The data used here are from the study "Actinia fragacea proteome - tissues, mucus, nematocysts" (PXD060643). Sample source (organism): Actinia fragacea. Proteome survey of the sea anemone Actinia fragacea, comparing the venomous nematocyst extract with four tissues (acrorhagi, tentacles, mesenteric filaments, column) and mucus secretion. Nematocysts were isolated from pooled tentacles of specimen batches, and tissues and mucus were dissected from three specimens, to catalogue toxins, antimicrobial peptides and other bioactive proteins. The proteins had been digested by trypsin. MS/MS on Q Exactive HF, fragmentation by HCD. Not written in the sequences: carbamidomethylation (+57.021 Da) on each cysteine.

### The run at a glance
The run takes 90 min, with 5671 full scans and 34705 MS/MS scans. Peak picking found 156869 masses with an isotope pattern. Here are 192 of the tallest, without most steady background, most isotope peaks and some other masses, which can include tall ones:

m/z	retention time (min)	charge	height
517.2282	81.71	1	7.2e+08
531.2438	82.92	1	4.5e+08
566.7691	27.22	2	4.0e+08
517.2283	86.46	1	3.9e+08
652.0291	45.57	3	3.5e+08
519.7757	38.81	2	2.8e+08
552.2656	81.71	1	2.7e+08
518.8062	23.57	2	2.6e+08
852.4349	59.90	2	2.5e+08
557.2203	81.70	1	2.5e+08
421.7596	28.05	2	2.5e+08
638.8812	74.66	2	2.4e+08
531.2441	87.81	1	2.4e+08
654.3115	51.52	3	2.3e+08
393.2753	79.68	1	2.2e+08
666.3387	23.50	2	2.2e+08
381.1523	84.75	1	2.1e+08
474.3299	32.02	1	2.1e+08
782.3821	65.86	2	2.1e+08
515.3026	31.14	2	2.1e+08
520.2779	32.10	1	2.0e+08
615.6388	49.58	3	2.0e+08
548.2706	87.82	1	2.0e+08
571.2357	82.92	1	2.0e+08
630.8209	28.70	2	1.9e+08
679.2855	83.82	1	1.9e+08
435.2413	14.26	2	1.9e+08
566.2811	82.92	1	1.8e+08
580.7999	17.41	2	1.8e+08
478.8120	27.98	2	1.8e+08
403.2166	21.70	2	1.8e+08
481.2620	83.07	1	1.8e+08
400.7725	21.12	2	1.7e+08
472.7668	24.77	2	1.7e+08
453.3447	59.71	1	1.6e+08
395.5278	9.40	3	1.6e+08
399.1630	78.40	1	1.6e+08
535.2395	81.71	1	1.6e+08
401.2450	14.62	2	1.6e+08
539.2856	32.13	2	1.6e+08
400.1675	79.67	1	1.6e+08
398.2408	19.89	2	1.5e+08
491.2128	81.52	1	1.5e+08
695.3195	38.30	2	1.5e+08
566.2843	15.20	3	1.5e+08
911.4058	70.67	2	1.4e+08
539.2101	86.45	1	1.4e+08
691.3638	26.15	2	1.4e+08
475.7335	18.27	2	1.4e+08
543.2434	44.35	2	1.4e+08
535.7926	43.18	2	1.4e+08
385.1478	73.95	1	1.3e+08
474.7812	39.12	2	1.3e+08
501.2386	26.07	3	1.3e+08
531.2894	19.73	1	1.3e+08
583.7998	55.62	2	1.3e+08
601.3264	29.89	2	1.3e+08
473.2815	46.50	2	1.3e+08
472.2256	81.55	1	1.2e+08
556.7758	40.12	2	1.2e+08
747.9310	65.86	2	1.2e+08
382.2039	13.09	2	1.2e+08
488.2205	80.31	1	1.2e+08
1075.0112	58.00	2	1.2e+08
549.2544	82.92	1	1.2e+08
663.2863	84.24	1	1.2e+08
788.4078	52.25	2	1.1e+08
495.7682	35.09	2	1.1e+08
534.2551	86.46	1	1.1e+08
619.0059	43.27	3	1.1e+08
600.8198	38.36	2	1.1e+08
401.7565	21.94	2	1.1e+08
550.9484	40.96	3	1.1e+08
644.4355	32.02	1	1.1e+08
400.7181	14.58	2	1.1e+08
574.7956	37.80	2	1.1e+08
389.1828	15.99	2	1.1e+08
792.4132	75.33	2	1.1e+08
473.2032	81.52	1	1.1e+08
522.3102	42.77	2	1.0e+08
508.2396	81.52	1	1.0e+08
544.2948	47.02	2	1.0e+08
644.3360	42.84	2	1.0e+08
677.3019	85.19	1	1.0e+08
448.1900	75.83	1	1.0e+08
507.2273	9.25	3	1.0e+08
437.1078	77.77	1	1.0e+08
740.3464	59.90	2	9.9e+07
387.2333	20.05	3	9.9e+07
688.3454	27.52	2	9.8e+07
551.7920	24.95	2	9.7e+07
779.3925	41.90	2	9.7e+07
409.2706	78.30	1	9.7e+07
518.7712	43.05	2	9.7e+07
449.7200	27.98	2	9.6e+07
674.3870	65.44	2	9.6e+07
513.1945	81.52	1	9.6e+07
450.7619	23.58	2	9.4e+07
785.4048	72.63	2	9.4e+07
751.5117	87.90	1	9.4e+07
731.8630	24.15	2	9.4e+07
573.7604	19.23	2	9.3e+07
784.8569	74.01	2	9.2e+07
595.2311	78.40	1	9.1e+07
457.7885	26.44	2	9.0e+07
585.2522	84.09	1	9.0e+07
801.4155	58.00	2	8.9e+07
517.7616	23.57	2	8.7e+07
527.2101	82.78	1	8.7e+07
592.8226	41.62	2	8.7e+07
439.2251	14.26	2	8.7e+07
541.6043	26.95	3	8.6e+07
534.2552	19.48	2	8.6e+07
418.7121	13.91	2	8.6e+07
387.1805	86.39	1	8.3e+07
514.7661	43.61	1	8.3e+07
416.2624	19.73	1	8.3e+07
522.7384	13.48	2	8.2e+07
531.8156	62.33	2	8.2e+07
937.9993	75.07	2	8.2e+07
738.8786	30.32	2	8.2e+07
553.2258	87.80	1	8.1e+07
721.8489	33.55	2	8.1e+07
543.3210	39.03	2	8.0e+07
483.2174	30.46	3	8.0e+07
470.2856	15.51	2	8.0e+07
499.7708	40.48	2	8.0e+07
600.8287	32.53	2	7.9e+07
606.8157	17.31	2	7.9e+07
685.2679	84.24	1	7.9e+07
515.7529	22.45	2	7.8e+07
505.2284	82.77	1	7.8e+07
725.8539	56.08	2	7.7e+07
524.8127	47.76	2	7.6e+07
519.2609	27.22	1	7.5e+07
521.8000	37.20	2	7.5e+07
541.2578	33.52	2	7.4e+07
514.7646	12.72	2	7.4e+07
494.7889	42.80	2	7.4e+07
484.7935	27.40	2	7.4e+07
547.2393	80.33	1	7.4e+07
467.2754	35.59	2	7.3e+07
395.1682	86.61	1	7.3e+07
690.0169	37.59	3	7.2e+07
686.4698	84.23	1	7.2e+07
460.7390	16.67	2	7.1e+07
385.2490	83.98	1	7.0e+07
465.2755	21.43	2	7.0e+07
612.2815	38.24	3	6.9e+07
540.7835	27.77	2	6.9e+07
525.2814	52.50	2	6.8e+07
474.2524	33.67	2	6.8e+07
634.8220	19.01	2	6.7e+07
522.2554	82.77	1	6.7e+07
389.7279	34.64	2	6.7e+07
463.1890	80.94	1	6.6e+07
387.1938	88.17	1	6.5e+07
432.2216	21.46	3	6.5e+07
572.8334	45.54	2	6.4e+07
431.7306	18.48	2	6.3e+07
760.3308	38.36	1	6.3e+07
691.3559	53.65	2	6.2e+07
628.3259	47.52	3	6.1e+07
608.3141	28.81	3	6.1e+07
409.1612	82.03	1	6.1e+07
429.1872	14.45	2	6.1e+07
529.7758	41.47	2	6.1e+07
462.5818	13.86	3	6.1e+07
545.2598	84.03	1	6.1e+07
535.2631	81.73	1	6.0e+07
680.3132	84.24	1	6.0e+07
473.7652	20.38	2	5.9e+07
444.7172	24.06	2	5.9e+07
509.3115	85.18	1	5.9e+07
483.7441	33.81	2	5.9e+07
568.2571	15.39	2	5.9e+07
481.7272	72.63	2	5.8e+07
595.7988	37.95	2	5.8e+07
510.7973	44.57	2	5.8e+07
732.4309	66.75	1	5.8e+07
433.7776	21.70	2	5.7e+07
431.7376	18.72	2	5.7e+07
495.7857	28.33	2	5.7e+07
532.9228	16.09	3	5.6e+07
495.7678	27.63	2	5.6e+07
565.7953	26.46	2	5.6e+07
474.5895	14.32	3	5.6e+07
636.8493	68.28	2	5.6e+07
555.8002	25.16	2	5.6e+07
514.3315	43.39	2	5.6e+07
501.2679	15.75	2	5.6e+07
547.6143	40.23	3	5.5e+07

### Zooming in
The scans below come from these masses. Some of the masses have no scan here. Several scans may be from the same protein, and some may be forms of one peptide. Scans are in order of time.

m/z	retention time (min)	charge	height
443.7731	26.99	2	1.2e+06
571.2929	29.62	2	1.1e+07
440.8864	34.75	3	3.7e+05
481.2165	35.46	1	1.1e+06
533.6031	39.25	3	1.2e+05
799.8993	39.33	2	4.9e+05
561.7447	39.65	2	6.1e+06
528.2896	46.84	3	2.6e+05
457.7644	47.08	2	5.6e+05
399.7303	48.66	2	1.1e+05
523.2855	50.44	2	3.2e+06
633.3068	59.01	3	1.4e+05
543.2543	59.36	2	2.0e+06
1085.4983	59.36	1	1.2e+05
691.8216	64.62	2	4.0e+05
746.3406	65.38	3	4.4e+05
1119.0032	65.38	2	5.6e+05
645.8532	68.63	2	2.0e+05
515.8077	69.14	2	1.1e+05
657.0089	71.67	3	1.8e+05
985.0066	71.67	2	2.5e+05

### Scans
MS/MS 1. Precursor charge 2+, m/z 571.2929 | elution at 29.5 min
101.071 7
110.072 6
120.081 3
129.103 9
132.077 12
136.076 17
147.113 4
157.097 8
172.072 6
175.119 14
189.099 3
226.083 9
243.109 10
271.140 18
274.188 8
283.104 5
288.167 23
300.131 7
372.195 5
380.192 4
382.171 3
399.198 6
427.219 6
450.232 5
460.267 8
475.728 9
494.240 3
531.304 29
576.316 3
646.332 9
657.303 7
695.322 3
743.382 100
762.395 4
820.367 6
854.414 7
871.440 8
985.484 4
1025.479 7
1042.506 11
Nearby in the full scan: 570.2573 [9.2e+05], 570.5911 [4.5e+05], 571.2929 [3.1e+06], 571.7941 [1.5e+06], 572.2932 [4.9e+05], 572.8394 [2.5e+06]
Candidate: LEHWLGMQK, probability 75%
Annotation:
101.071 7 immonium Q
110.072 6 immonium H
120.081 3 ?
129.103 9 y1-H2O
132.077 12 ?
136.076 17 ?
147.113 4 y1
157.097 8 ?
172.072 6 ?
175.119 14 ?
189.099 3 ?
226.083 9 ?
243.109 10 ?
271.140 18 ?
274.188 8 ?
283.104 5 ?
288.167 23 ?
300.131 7 ?
372.195 5 ?
380.192 4 b3
382.171 3 ?
399.198 6 ?
427.219 6 ?
450.232 5 y7++
460.267 8 ?
475.728 9 ?
494.240 3 ?
531.304 29 ?
576.316 3 y5
646.332 9 ?
657.303 7 ?
695.322 3 ?
743.382 100 ?
762.395 4 y6
820.367 6 ?
854.414 7 ?
871.440 8 ?
985.484 4 ?
1025.479 7 ?
1042.506 11 ?

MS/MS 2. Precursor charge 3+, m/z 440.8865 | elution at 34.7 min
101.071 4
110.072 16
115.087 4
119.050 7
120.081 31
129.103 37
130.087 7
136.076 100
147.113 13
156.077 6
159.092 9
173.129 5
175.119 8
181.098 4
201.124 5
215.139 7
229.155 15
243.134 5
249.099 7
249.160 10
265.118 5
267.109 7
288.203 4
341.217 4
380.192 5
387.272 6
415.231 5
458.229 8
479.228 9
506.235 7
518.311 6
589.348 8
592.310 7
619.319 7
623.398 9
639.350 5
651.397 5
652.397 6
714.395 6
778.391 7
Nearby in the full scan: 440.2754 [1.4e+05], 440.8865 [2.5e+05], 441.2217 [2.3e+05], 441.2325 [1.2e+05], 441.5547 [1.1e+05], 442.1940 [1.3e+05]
Candidate: YLEHWLGM(+15.99)QK, probability 99%
Annotation:
101.071 4 immonium Q
110.072 16 immonium H
115.087 4 ?
119.050 7 ?
120.081 31 ?
129.103 37 y1-H2O
130.087 7 y1-NH3
136.076 100 immonium Y
147.113 13 y1
156.077 6 ?
159.092 9 immonium W
173.129 5 ?
175.119 8 ?
181.098 4 ?
201.124 5 ?
215.139 7 internal LE-CO
229.155 15 ?
243.134 5 internal LE
249.099 7 internal EH-H2O
249.160 10 a2
265.118 5 ?
267.109 7 internal EH
288.203 4 ?
341.217 4 ?
380.192 5 internal LEH
387.272 6 ?
415.231 5 y4-CH4SO
458.229 8 y7++
479.228 9 y4
506.235 7 ?
518.311 6 ?
589.348 8 ?
592.310 7 y5
619.319 7 ?
623.398 9 ?
639.350 5 ?
651.397 5 ?
652.397 6 ?
714.395 6 y6-CH4SO
778.391 7 y6

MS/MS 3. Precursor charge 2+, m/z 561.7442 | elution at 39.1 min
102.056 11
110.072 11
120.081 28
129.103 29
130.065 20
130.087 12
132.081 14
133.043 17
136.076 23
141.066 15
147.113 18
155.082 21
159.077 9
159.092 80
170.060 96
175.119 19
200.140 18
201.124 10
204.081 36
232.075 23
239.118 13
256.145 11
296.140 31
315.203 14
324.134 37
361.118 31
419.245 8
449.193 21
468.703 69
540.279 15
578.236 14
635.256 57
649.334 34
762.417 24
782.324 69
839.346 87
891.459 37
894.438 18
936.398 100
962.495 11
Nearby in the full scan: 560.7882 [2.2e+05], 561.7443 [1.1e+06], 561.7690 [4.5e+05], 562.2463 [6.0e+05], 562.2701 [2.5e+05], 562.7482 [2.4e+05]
Candidate: WPGFGENCR, probability 99%
Annotation:
102.056 11 immonium E
110.072 11 ?
120.081 28 immonium F
129.103 29 ?
130.065 20 ?
130.087 12 ?
132.081 14 ?
133.043 17 immonium C(cam)
136.076 23 ?
141.066 15 ?
147.113 18 ?
155.082 21 internal PG
159.077 9 ?
159.092 80 immonium W
170.060 96 ?
175.119 19 y1
200.140 18 ?
201.124 10 ?
204.081 36 ?
232.075 23 ?
239.118 13 ?
256.145 11 a2
296.140 31 ?
315.203 14 ?
324.134 37 ?
361.118 31 ?
419.245 8 ?
449.193 21 y3
468.703 69 y8++
540.279 15 ?
578.236 14 y4
635.256 57 y5
649.334 34 ?
762.417 24 ?
782.324 69 y6
839.346 87 y7
891.459 37 ?
894.438 18 ?
936.398 100 y8
962.495 11 ?

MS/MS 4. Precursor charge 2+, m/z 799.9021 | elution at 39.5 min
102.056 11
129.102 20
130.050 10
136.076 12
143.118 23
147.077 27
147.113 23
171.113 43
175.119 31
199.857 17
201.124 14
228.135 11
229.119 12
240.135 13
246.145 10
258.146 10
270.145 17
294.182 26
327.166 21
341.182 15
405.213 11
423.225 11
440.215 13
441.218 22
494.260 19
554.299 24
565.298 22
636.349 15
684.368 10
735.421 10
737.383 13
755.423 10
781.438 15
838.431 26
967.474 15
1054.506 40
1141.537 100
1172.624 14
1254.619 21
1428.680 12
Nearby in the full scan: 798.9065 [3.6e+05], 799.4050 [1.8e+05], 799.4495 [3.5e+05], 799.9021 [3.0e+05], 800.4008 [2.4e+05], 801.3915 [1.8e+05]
Candidate: VASSLSSETTAAAEFK, probability 99%
Annotation:
102.056 11 immonium E
129.102 20 y1-H2O
130.050 10 ?
136.076 12 ?
143.118 23 a2
147.077 27 ?
147.113 23 y1
171.113 43 b2
175.119 31 ?
199.857 17 ?
201.124 14 internal SL
228.135 11 ?
229.119 12 ?
240.135 13 b3-H2O
246.145 10 ?
258.146 10 b3
270.145 17 ?
294.182 26 y2
327.166 21 b4-H2O
341.182 15 ?
405.213 11 y3-H2O
423.225 11 y3
440.215 13 ?
441.218 22 ?
494.260 19 y4
554.299 24 ?
565.298 22 y5
636.349 15 ?
684.368 10 ?
735.421 10 ?
737.383 13 y7
755.423 10 ?
781.438 15 ?
838.431 26 y8
967.474 15 y9
1054.506 40 y10
1141.537 100 y11
1172.624 14 ?
1254.619 21 y12
1428.680 12 y14

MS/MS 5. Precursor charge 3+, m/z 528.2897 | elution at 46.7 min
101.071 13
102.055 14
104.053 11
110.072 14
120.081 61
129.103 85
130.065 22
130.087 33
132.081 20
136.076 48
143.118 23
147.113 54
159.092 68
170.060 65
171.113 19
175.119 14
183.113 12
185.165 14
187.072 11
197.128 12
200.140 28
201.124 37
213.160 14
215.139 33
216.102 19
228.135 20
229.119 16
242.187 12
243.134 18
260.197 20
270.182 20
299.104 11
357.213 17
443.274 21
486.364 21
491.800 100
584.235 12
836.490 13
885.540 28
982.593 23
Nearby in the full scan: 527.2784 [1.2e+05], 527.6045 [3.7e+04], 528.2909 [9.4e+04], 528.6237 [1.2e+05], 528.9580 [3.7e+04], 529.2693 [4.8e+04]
Candidate: WEGLDPPKEGITIK, probability 90%
Annotation:
101.071 13 ?
102.055 14 immonium E
104.053 11 ?
110.072 14 ?
120.081 61 ?
129.103 85 y1-H2O
130.065 22 ?
130.087 33 y1-NH3
132.081 20 ?
136.076 48 ?
143.118 23 ?
147.113 54 y1
159.092 68 immonium W
170.060 65 ?
171.113 19 ?
175.119 14 ?
183.113 12 ?
185.165 14 ?
187.072 11 ?
197.128 12 ?
200.140 28 ?
201.124 37 ?
213.160 14 ?
215.139 33 ?
216.102 19 ?
228.135 20 ?
229.119 16 ?
242.187 12 y2-H2O
243.134 18 ?
260.197 20 y2
270.182 20 ?
299.104 11 ?
357.213 17 ?
443.274 21 y8++
486.364 21 ?
491.800 100 y9++
584.235 12 ?
836.490 13 ?
885.540 28 y8
982.593 23 y9

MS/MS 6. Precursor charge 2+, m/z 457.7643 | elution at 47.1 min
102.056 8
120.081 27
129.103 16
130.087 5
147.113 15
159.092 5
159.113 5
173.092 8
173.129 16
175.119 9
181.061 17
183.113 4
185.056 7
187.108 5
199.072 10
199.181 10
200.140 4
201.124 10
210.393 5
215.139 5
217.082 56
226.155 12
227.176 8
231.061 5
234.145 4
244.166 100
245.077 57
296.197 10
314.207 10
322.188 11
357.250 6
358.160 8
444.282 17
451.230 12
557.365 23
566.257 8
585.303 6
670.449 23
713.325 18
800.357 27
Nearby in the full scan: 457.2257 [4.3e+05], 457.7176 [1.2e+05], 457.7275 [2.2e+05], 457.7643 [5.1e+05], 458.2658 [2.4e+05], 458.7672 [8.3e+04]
Candidate: DELLSIPK, probability 99%
Annotation:
102.056 8 immonium E
120.081 27 ?
129.103 16 y1-H2O
130.087 5 y1-NH3
147.113 15 y1
159.092 5 ?
159.113 5 ?
173.092 8 ?
173.129 16 internal LS-CO
175.119 9 ?
181.061 17 ?
183.113 4 internal LS-H2O
185.056 7 ?
187.108 5 ?
199.072 10 ?
199.181 10 internal LL-CO
200.140 4 ?
201.124 10 internal LS
210.393 5 ?
215.139 5 ?
217.082 56 a2
226.155 12 y2-H2O
227.176 8 internal LL
231.061 5 ?
234.145 4 ?
244.166 100 y2
245.077 57 b2
296.197 10 internal LLS-H2O
314.207 10 internal LLS
322.188 11 ?
357.250 6 y3
358.160 8 b3
444.282 17 y4
451.230 12 ?
557.365 23 y5
566.257 8 ?
585.303 6 ?
670.449 23 y6
713.325 18 ?
800.357 27 ?

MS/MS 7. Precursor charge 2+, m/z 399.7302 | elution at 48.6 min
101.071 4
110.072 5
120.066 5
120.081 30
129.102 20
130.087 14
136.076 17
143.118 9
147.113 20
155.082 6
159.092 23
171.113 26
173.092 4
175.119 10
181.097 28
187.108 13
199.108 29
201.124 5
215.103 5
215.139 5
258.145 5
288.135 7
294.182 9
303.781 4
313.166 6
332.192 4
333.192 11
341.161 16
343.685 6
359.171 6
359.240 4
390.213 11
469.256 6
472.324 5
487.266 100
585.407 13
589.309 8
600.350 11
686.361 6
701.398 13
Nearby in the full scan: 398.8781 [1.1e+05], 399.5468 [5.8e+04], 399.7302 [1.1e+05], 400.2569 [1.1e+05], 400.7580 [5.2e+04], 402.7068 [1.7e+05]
Candidate: PTIPGWK, probability 99%
Annotation:
101.071 4 ?
110.072 5 ?
120.066 5 ?
120.081 30 ?
129.102 20 y1-H2O
130.087 14 y1-NH3
136.076 17 ?
143.118 9 ?
147.113 20 y1
155.082 6 internal PG
159.092 23 immonium W
171.113 26 a2
173.092 4 ?
175.119 10 ?
181.097 28 b2-H2O
187.108 13 ?
199.108 29 b2
201.124 5 ?
215.103 5 ?
215.139 5 internal TI
258.145 5 ?
288.135 7 ?
294.182 9 b3-H2O
303.781 4 ?
313.166 6 ?
332.192 4 ?
333.192 11 y2
341.161 16 internal PGW
343.685 6 ?
359.171 6 ?
359.240 4 ?
390.213 11 y3
469.256 6 y4-H2O
472.324 5 ?
487.266 100 y4
585.407 13 ?
589.309 8 ?
600.350 11 y5
686.361 6 ?
701.398 13 y6

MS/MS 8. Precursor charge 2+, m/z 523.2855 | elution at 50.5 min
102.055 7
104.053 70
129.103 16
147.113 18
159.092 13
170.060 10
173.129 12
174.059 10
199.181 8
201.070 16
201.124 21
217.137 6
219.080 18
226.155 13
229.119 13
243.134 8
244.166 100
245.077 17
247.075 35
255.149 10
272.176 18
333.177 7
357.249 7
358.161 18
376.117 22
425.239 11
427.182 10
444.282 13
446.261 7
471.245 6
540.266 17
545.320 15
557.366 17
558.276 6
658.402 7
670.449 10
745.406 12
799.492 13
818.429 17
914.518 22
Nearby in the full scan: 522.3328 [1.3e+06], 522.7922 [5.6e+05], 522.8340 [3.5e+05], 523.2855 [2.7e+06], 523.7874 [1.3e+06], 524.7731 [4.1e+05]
Compared with scan 6, this peptide measures about 131.04 Da heavier. The peaks in common include scan 6's y1, y2, y3, y4, y5 and y6. Shifted by that mass: that scan's b2 to 376.117 (b3 here).
Candidate: MDELLSIPK, probability 99%
Annotation:
102.055 7 immonium E
104.053 70 immonium M
129.103 16 y1-H2O
147.113 18 y1
159.092 13 ?
170.060 10 ?
173.129 12 internal LS-CO
174.059 10 ?
199.181 8 ?
201.070 16 ?
201.124 21 internal LS
217.137 6 ?
219.080 18 a2
226.155 13 y2-H2O
229.119 13 ?
243.134 8 internal EL
244.166 100 y2
245.077 17 internal DE
247.075 35 b2
255.149 10 ?
272.176 18 ?
333.177 7 ?
357.249 7 y3
358.161 18 internal DEL
376.117 22 b3
425.239 11 ?
427.182 10 ?
444.282 13 y4
446.261 7 ?
471.245 6 internal DELL
540.266 17 ?
545.320 15 ?
557.366 17 y5
558.276 6 ?
658.402 7 ?
670.449 10 y6
745.406 12 ?
799.492 13 y7
818.429 17 ?
914.518 22 y8

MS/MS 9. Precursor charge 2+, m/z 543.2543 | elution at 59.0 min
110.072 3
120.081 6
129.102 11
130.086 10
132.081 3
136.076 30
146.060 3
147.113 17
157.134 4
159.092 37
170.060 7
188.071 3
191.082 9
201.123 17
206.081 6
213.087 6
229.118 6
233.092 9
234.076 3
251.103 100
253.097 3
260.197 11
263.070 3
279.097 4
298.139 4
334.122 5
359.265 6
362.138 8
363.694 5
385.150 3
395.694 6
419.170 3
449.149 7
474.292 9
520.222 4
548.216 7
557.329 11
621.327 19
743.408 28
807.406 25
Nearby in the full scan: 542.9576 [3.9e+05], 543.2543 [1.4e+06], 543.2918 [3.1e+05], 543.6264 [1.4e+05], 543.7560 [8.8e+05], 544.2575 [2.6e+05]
Candidate: DYWM(+15.99)DVLK, probability 99%
Annotation:
110.072 3 ?
120.081 6 ?
129.102 11 y1-H2O
130.086 10 y1-NH3
132.081 3 ?
136.076 30 immonium Y
146.060 3 ?
147.113 17 y1
157.134 4 ?
159.092 37 immonium W
170.060 7 ?
188.071 3 ?
191.082 9 ?
201.123 17 ?
206.081 6 ?
213.087 6 ?
229.118 6 ?
233.092 9 ?
234.076 3 ?
251.103 100 a2
253.097 3 ?
260.197 11 y2
263.070 3 internal M(+15.99)D
279.097 4 b2
298.139 4 ?
334.122 5 internal WM(+15.99)
359.265 6 y3
362.138 8 internal M(+15.99)DV
363.694 5 ?
385.150 3 ?
395.694 6 y6-NH3++
419.170 3 ?
449.149 7 internal WM(+15.99)D
474.292 9 y4
520.222 4 ?
548.216 7 b4-CH4SO
557.329 11 y5-CH4SO
621.327 19 y5
743.408 28 y6-CH4SO
807.406 25 y6

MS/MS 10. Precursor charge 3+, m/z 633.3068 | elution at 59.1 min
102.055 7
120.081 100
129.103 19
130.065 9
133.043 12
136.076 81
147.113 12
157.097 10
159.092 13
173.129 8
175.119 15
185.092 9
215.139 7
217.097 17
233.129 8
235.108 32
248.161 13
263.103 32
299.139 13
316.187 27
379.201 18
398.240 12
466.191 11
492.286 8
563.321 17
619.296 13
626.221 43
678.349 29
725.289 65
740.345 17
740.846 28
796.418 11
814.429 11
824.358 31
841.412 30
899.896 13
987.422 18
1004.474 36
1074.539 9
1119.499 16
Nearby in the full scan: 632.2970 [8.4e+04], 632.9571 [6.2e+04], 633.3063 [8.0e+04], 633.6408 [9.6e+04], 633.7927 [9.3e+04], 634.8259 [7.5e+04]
Candidate: IGVQITDSPYVVCCMR, probability 99%
Annotation:
102.055 7 ?
120.081 100 ?
129.103 19 ?
130.065 9 ?
133.043 12 immonium C(cam)
136.076 81 immonium Y
147.113 12 ?
157.097 10 ?
159.092 13 ?
173.129 8 ?
175.119 15 y1
185.092 9 ?
215.139 7 ?
217.097 17 ?
233.129 8 ?
235.108 32 ?
248.161 13 ?
263.103 32 ?
299.139 13 ?
316.187 27 ?
379.201 18 ?
398.240 12 b4
466.191 11 y3
492.286 8 ?
563.321 17 ?
619.296 13 internal PYVVC
626.221 43 y4
678.349 29 ?
725.289 65 y5
740.345 17 ?
740.846 28 ?
796.418 11 b8-H2O
814.429 11 b8
824.358 31 y6
841.412 30 ?
899.896 13 ?
987.422 18 y7
1004.474 36 ?
1074.539 9 b10
1119.499 16 ?

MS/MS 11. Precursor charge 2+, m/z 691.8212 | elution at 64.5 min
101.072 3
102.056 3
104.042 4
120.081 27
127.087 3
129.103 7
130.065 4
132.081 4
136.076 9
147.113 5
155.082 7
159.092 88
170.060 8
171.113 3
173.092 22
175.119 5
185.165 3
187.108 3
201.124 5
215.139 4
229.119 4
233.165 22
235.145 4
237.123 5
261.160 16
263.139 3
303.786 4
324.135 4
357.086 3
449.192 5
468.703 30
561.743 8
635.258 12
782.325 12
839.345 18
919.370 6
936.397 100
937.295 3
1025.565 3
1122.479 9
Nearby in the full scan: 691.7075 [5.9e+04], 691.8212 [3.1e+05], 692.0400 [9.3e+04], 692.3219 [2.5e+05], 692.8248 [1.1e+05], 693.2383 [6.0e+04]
Against scan 3, this peptide measures about 260.15 Da heavier. Recurring here: that scan's y1, y3, y5, y6, y7, y8 and y8++.
Candidate: FLWPGFGENCR, probability 99%
Annotation:
101.072 3 ?
102.056 3 immonium E
104.042 4 ?
120.081 27 immonium F
127.087 3 internal PG-CO
129.103 7 ?
130.065 4 ?
132.081 4 ?
136.076 9 ?
147.113 5 ?
155.082 7 internal PG
159.092 88 immonium W
170.060 8 ?
171.113 3 ?
173.092 22 ?
175.119 5 y1
185.165 3 ?
187.108 3 ?
201.124 5 ?
215.139 4 ?
229.119 4 ?
233.165 22 a2
235.145 4 ?
237.123 5 ?
261.160 16 b2
263.139 3 ?
303.786 4 ?
324.135 4 ?
357.086 3 ?
449.192 5 y3
468.703 30 y8++
561.743 8 y9++
635.258 12 y5
782.325 12 y6
839.345 18 y7
919.370 6 y8-NH3
936.397 100 y8
937.295 3 ?
1025.565 3 ?
1122.479 9 y9

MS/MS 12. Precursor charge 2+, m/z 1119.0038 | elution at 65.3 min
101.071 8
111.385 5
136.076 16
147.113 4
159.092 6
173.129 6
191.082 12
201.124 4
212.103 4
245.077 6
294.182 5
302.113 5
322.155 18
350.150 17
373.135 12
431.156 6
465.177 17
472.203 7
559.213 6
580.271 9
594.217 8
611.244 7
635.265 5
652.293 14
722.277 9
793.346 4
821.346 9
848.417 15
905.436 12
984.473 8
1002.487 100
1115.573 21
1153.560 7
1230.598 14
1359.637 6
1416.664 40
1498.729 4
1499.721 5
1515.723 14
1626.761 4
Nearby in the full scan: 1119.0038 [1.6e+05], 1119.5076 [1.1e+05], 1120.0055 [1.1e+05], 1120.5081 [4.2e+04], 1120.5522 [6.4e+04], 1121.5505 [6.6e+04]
Candidate: YWDEQVGEDLPGPVNDEFK, probability 99%
Annotation:
101.071 8 immonium Q
111.385 5 ?
136.076 16 immonium Y
147.113 4 y1
159.092 6 immonium W
173.129 6 ?
191.082 12 ?
201.124 4 ?
212.103 4 ?
245.077 6 internal DE
294.182 5 y2
302.113 5 internal WD
322.155 18 a2
350.150 17 b2
373.135 12 internal DEQ
431.156 6 internal WDE
465.177 17 b3
472.203 7 internal DEQV
559.213 6 internal WDEQ
580.271 9 internal PGPVND
594.217 8 b4
611.244 7 ?
635.265 5 y5-NH3
652.293 14 y5
722.277 9 b5
793.346 4 a6
821.346 9 b6
848.417 15 y7
905.436 12 y8
984.473 8 y9-H2O
1002.487 100 y9
1115.573 21 y10
1153.560 7 ?
1230.598 14 y11
1359.637 6 y12
1416.664 40 y13
1498.729 4 ?
1499.721 5 ?
1515.723 14 y14
1626.761 4 y15-NH3

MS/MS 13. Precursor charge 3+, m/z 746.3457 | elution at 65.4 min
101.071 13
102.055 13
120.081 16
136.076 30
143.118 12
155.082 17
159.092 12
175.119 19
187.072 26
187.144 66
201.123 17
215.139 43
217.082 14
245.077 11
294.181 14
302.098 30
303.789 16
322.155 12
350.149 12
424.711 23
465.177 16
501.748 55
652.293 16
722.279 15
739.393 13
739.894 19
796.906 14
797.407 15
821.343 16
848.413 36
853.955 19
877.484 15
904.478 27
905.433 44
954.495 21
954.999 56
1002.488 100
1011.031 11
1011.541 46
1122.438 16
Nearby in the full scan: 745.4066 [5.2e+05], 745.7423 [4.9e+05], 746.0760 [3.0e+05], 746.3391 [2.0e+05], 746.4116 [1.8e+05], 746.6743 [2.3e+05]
The same neutral mass as scan 12, at another charge and at about the same time. Shared peaks include that scan's b3, b5, b6, y2, y5, y7, y8 and y9.
Candidate: YWDEQVGEDLPGPVNDEFK, probability 90%
Annotation:
101.071 13 immonium Q
102.055 13 immonium E
120.081 16 immonium F
136.076 30 immonium Y
143.118 12 ?
155.082 17 internal PG
159.092 12 immonium W
175.119 19 ?
187.072 26 internal GE
187.144 66 ?
201.123 17 ?
215.139 43 ?
217.082 14 internal DE-CO
245.077 11 internal DE
294.181 14 y2
302.098 30 internal GED
303.789 16 ?
322.155 12 a2
350.149 12 b2
424.711 23 y7++
465.177 16 b3
501.748 55 y9++
652.293 16 y5
722.279 15 b5
739.393 13 ?
739.894 19 ?
796.906 14 ?
797.407 15 ?
821.343 16 b6
848.413 36 y7
853.955 19 ?
877.484 15 ?
904.478 27 ?
905.433 44 y8
954.495 21 ?
954.999 56 ?
1002.488 100 y9
1011.031 11 ?
1011.541 46 ?
1122.438 16 b9

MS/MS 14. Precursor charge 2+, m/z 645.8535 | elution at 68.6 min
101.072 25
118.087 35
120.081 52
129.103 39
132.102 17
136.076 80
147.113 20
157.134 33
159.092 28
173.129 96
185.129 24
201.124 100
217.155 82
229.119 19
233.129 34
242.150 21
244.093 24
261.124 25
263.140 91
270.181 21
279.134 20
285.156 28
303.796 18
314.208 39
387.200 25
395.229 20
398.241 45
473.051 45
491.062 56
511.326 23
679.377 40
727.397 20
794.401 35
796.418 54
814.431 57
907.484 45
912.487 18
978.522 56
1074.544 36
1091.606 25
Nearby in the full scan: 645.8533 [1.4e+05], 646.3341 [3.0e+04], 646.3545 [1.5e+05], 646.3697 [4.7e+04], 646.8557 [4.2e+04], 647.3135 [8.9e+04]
Relative to scan 10, this peptide measures about 607.21 Da lighter. Shared peaks include scan 10's b4, b8 and b10. Shifted by that mass: scan 10's y5 to 118.087 (y1 here), y6 to 217.155 (y2 here).
Candidate: IGVQITDSPYVV, probability 99%
Annotation:
101.072 25 immonium Q
118.087 35 y1
120.081 52 ?
129.103 39 ?
132.102 17 ?
136.076 80 immonium Y
147.113 20 ?
157.134 33 ?
159.092 28 ?
173.129 96 ?
185.129 24 ?
201.124 100 ?
217.155 82 y2
229.119 19 ?
233.129 34 ?
242.150 21 ?
244.093 24 ?
261.124 25 ?
263.140 91 ?
270.181 21 b3
279.134 20 ?
285.156 28 internal GVQ
303.796 18 ?
314.208 39 ?
387.200 25 ?
395.229 20 ?
398.241 45 b4
473.051 45 ?
491.062 56 ?
511.326 23 b5
679.377 40 ?
727.397 20 b7
794.401 35 ?
796.418 54 b8-H2O
814.431 57 b8
907.484 45 ?
912.487 18 ?
978.522 56 ?
1074.544 36 b10
1091.606 25 ?

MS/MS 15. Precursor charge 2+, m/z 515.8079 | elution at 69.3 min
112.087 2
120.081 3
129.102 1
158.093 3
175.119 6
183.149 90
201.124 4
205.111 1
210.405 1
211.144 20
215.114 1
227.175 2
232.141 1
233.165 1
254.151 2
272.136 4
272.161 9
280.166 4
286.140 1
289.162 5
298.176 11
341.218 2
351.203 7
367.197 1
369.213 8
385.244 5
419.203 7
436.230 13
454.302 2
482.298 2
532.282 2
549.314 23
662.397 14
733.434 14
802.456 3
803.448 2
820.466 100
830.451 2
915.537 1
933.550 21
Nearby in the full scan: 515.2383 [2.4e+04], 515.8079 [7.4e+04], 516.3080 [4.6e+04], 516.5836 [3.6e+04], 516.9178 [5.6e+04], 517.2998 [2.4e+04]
Candidate: PISAILFGGR, probability 99%
Annotation:
112.087 2 immonium R-NH3
120.081 3 immonium F
129.102 1 ?
158.093 3 y1-NH3
175.119 6 y1
183.149 90 a2
201.124 4 internal IS
205.111 1 ?
210.405 1 ?
211.144 20 b2
215.114 1 y2-NH3
227.175 2 internal IL
232.141 1 y2
233.165 1 ?
254.151 2 internal ISA-H2O
272.136 4 y3-NH3
272.161 9 internal ISA
280.166 4 b3-H2O
286.140 1 ?
289.162 5 y3
298.176 11 b3
341.218 2 a4
351.203 7 b4-H2O
367.197 1 ?
369.213 8 b4
385.244 5 internal ISAI
419.203 7 y4-NH3
436.230 13 y4
454.302 2 a5
482.298 2 b5
532.282 2 y5-NH3
549.314 23 y5
662.397 14 y6
733.434 14 y7
802.456 3 y8-H2O
803.448 2 y8-NH3
820.466 100 y8
830.451 2 ?
915.537 1 y9-H2O
933.550 21 y9

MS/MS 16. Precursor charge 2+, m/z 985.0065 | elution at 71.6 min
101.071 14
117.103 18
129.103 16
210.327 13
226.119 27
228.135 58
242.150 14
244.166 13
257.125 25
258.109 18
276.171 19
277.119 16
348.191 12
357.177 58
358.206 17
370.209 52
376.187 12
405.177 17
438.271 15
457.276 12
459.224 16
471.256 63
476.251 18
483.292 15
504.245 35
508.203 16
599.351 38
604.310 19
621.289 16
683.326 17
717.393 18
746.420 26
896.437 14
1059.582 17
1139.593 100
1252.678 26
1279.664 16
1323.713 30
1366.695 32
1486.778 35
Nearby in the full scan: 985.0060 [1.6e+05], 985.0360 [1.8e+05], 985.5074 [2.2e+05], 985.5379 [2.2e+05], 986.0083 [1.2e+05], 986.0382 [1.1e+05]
Candidate: VQEFVSGYAEIFKPQNI, probability 99%
Annotation:
101.071 14 immonium Q
117.103 18 ?
129.103 16 ?
210.327 13 ?
226.119 27 ?
228.135 58 b2
242.150 14 ?
244.166 13 ?
257.125 25 ?
258.109 18 ?
276.171 19 ?
277.119 16 ?
348.191 12 ?
357.177 58 b3
358.206 17 ?
370.209 52 ?
376.187 12 internal EFV
405.177 17 internal QEF
438.271 15 ?
457.276 12 ?
459.224 16 ?
471.256 63 y4
476.251 18 a4
483.292 15 ?
504.245 35 b4
508.203 16 ?
599.351 38 y5
604.310 19 ?
621.289 16 ?
683.326 17 ?
717.393 18 ?
746.420 26 y6
896.437 14 ?
1059.582 17 y9
1139.593 100 ?
1252.678 26 ?
1279.664 16 y11
1323.713 30 ?
1366.695 32 y12
1486.778 35 ?

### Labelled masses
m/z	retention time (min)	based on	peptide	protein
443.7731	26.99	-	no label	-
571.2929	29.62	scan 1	LEHWLGMQK (uncertain)	phosphoenolpyruvate carboxykinase (GTP) (A0A6P8IMW7), if the peptide is right
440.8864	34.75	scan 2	YLEHWLGM(+15.99)QK	phosphoenolpyruvate carboxykinase (GTP) (A0A6P8IMW7)
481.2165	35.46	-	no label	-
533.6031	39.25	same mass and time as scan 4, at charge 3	VASSLSSETTAAAEFK	phosphoenolpyruvate carboxykinase (GTP) (A0A6P8IMW7)
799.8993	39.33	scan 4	VASSLSSETTAAAEFK	phosphoenolpyruvate carboxykinase (GTP) (A0A6P8IMW7)
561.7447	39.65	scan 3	WPGFGENCR	phosphoenolpyruvate carboxykinase (GTP) (A0A6P8IMW7)
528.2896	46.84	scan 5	WEGLDPPKEGITIK	phosphoenolpyruvate carboxykinase (GTP) (A0A6P8IMW7)
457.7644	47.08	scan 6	DELLSIPK	phosphoenolpyruvate carboxykinase (GTP) (A0A6P8IMW7)
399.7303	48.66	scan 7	PTIPGWK	phosphoenolpyruvate carboxykinase (GTP) (A0A6P8IMW7)
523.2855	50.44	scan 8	MDELLSIPK	phosphoenolpyruvate carboxykinase (GTP) (A0A6P8IMW7)
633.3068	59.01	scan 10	IGVQITDSPYVVCCMR	phosphoenolpyruvate carboxykinase (GTP) (A0A6P8IMW7)
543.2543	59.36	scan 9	DYWM(+15.99)DVLK	phosphoenolpyruvate carboxykinase (GTP) (A0A6P8IMW7)
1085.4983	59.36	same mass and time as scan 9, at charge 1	DYWM(+15.99)DVLK	phosphoenolpyruvate carboxykinase (GTP) (A0A6P8IMW7)
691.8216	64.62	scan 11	FLWPGFGENCR	phosphoenolpyruvate carboxykinase (GTP) (A0A6P8IMW7)
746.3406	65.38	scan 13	YWDEQVGEDLPGPVNDEFK	phosphoenolpyruvate carboxykinase (GTP) (A0A6P8IMW7)
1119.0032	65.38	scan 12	YWDEQVGEDLPGPVNDEFK	phosphoenolpyruvate carboxykinase (GTP) (A0A6P8IMW7)
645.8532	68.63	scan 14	IGVQITDSPYVV	phosphoenolpyruvate carboxykinase (GTP) (A0A6P8IMW7)
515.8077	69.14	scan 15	PISAILFGGR	phosphoenolpyruvate carboxykinase (GTP) (A0A6P8IMW7)
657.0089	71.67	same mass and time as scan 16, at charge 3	VQEFVSGYAEIFKPQNI	phosphoenolpyruvate carboxykinase (GTP) (A0A6P8IMW7)
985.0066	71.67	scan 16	VQEFVSGYAEIFKPQNI	phosphoenolpyruvate carboxykinase (GTP) (A0A6P8IMW7)

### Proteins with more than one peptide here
- Scans 2, 3, 4, 5, 6, 7, 8, 9, 10, 11, 12, 13, 14, 15 and 16: 14 peptides of phosphoenolpyruvate carboxykinase (GTP) (LOC116303070, A0A6P8IMW7, Actinia tenebrosa). These scans cover residues 48-64, 178-193, 321-327, 393-406, 449-458, 478-493, 515-524, 546-556, 595-611 and 616-634 of its 644 residues. Scan 1 may belong here too.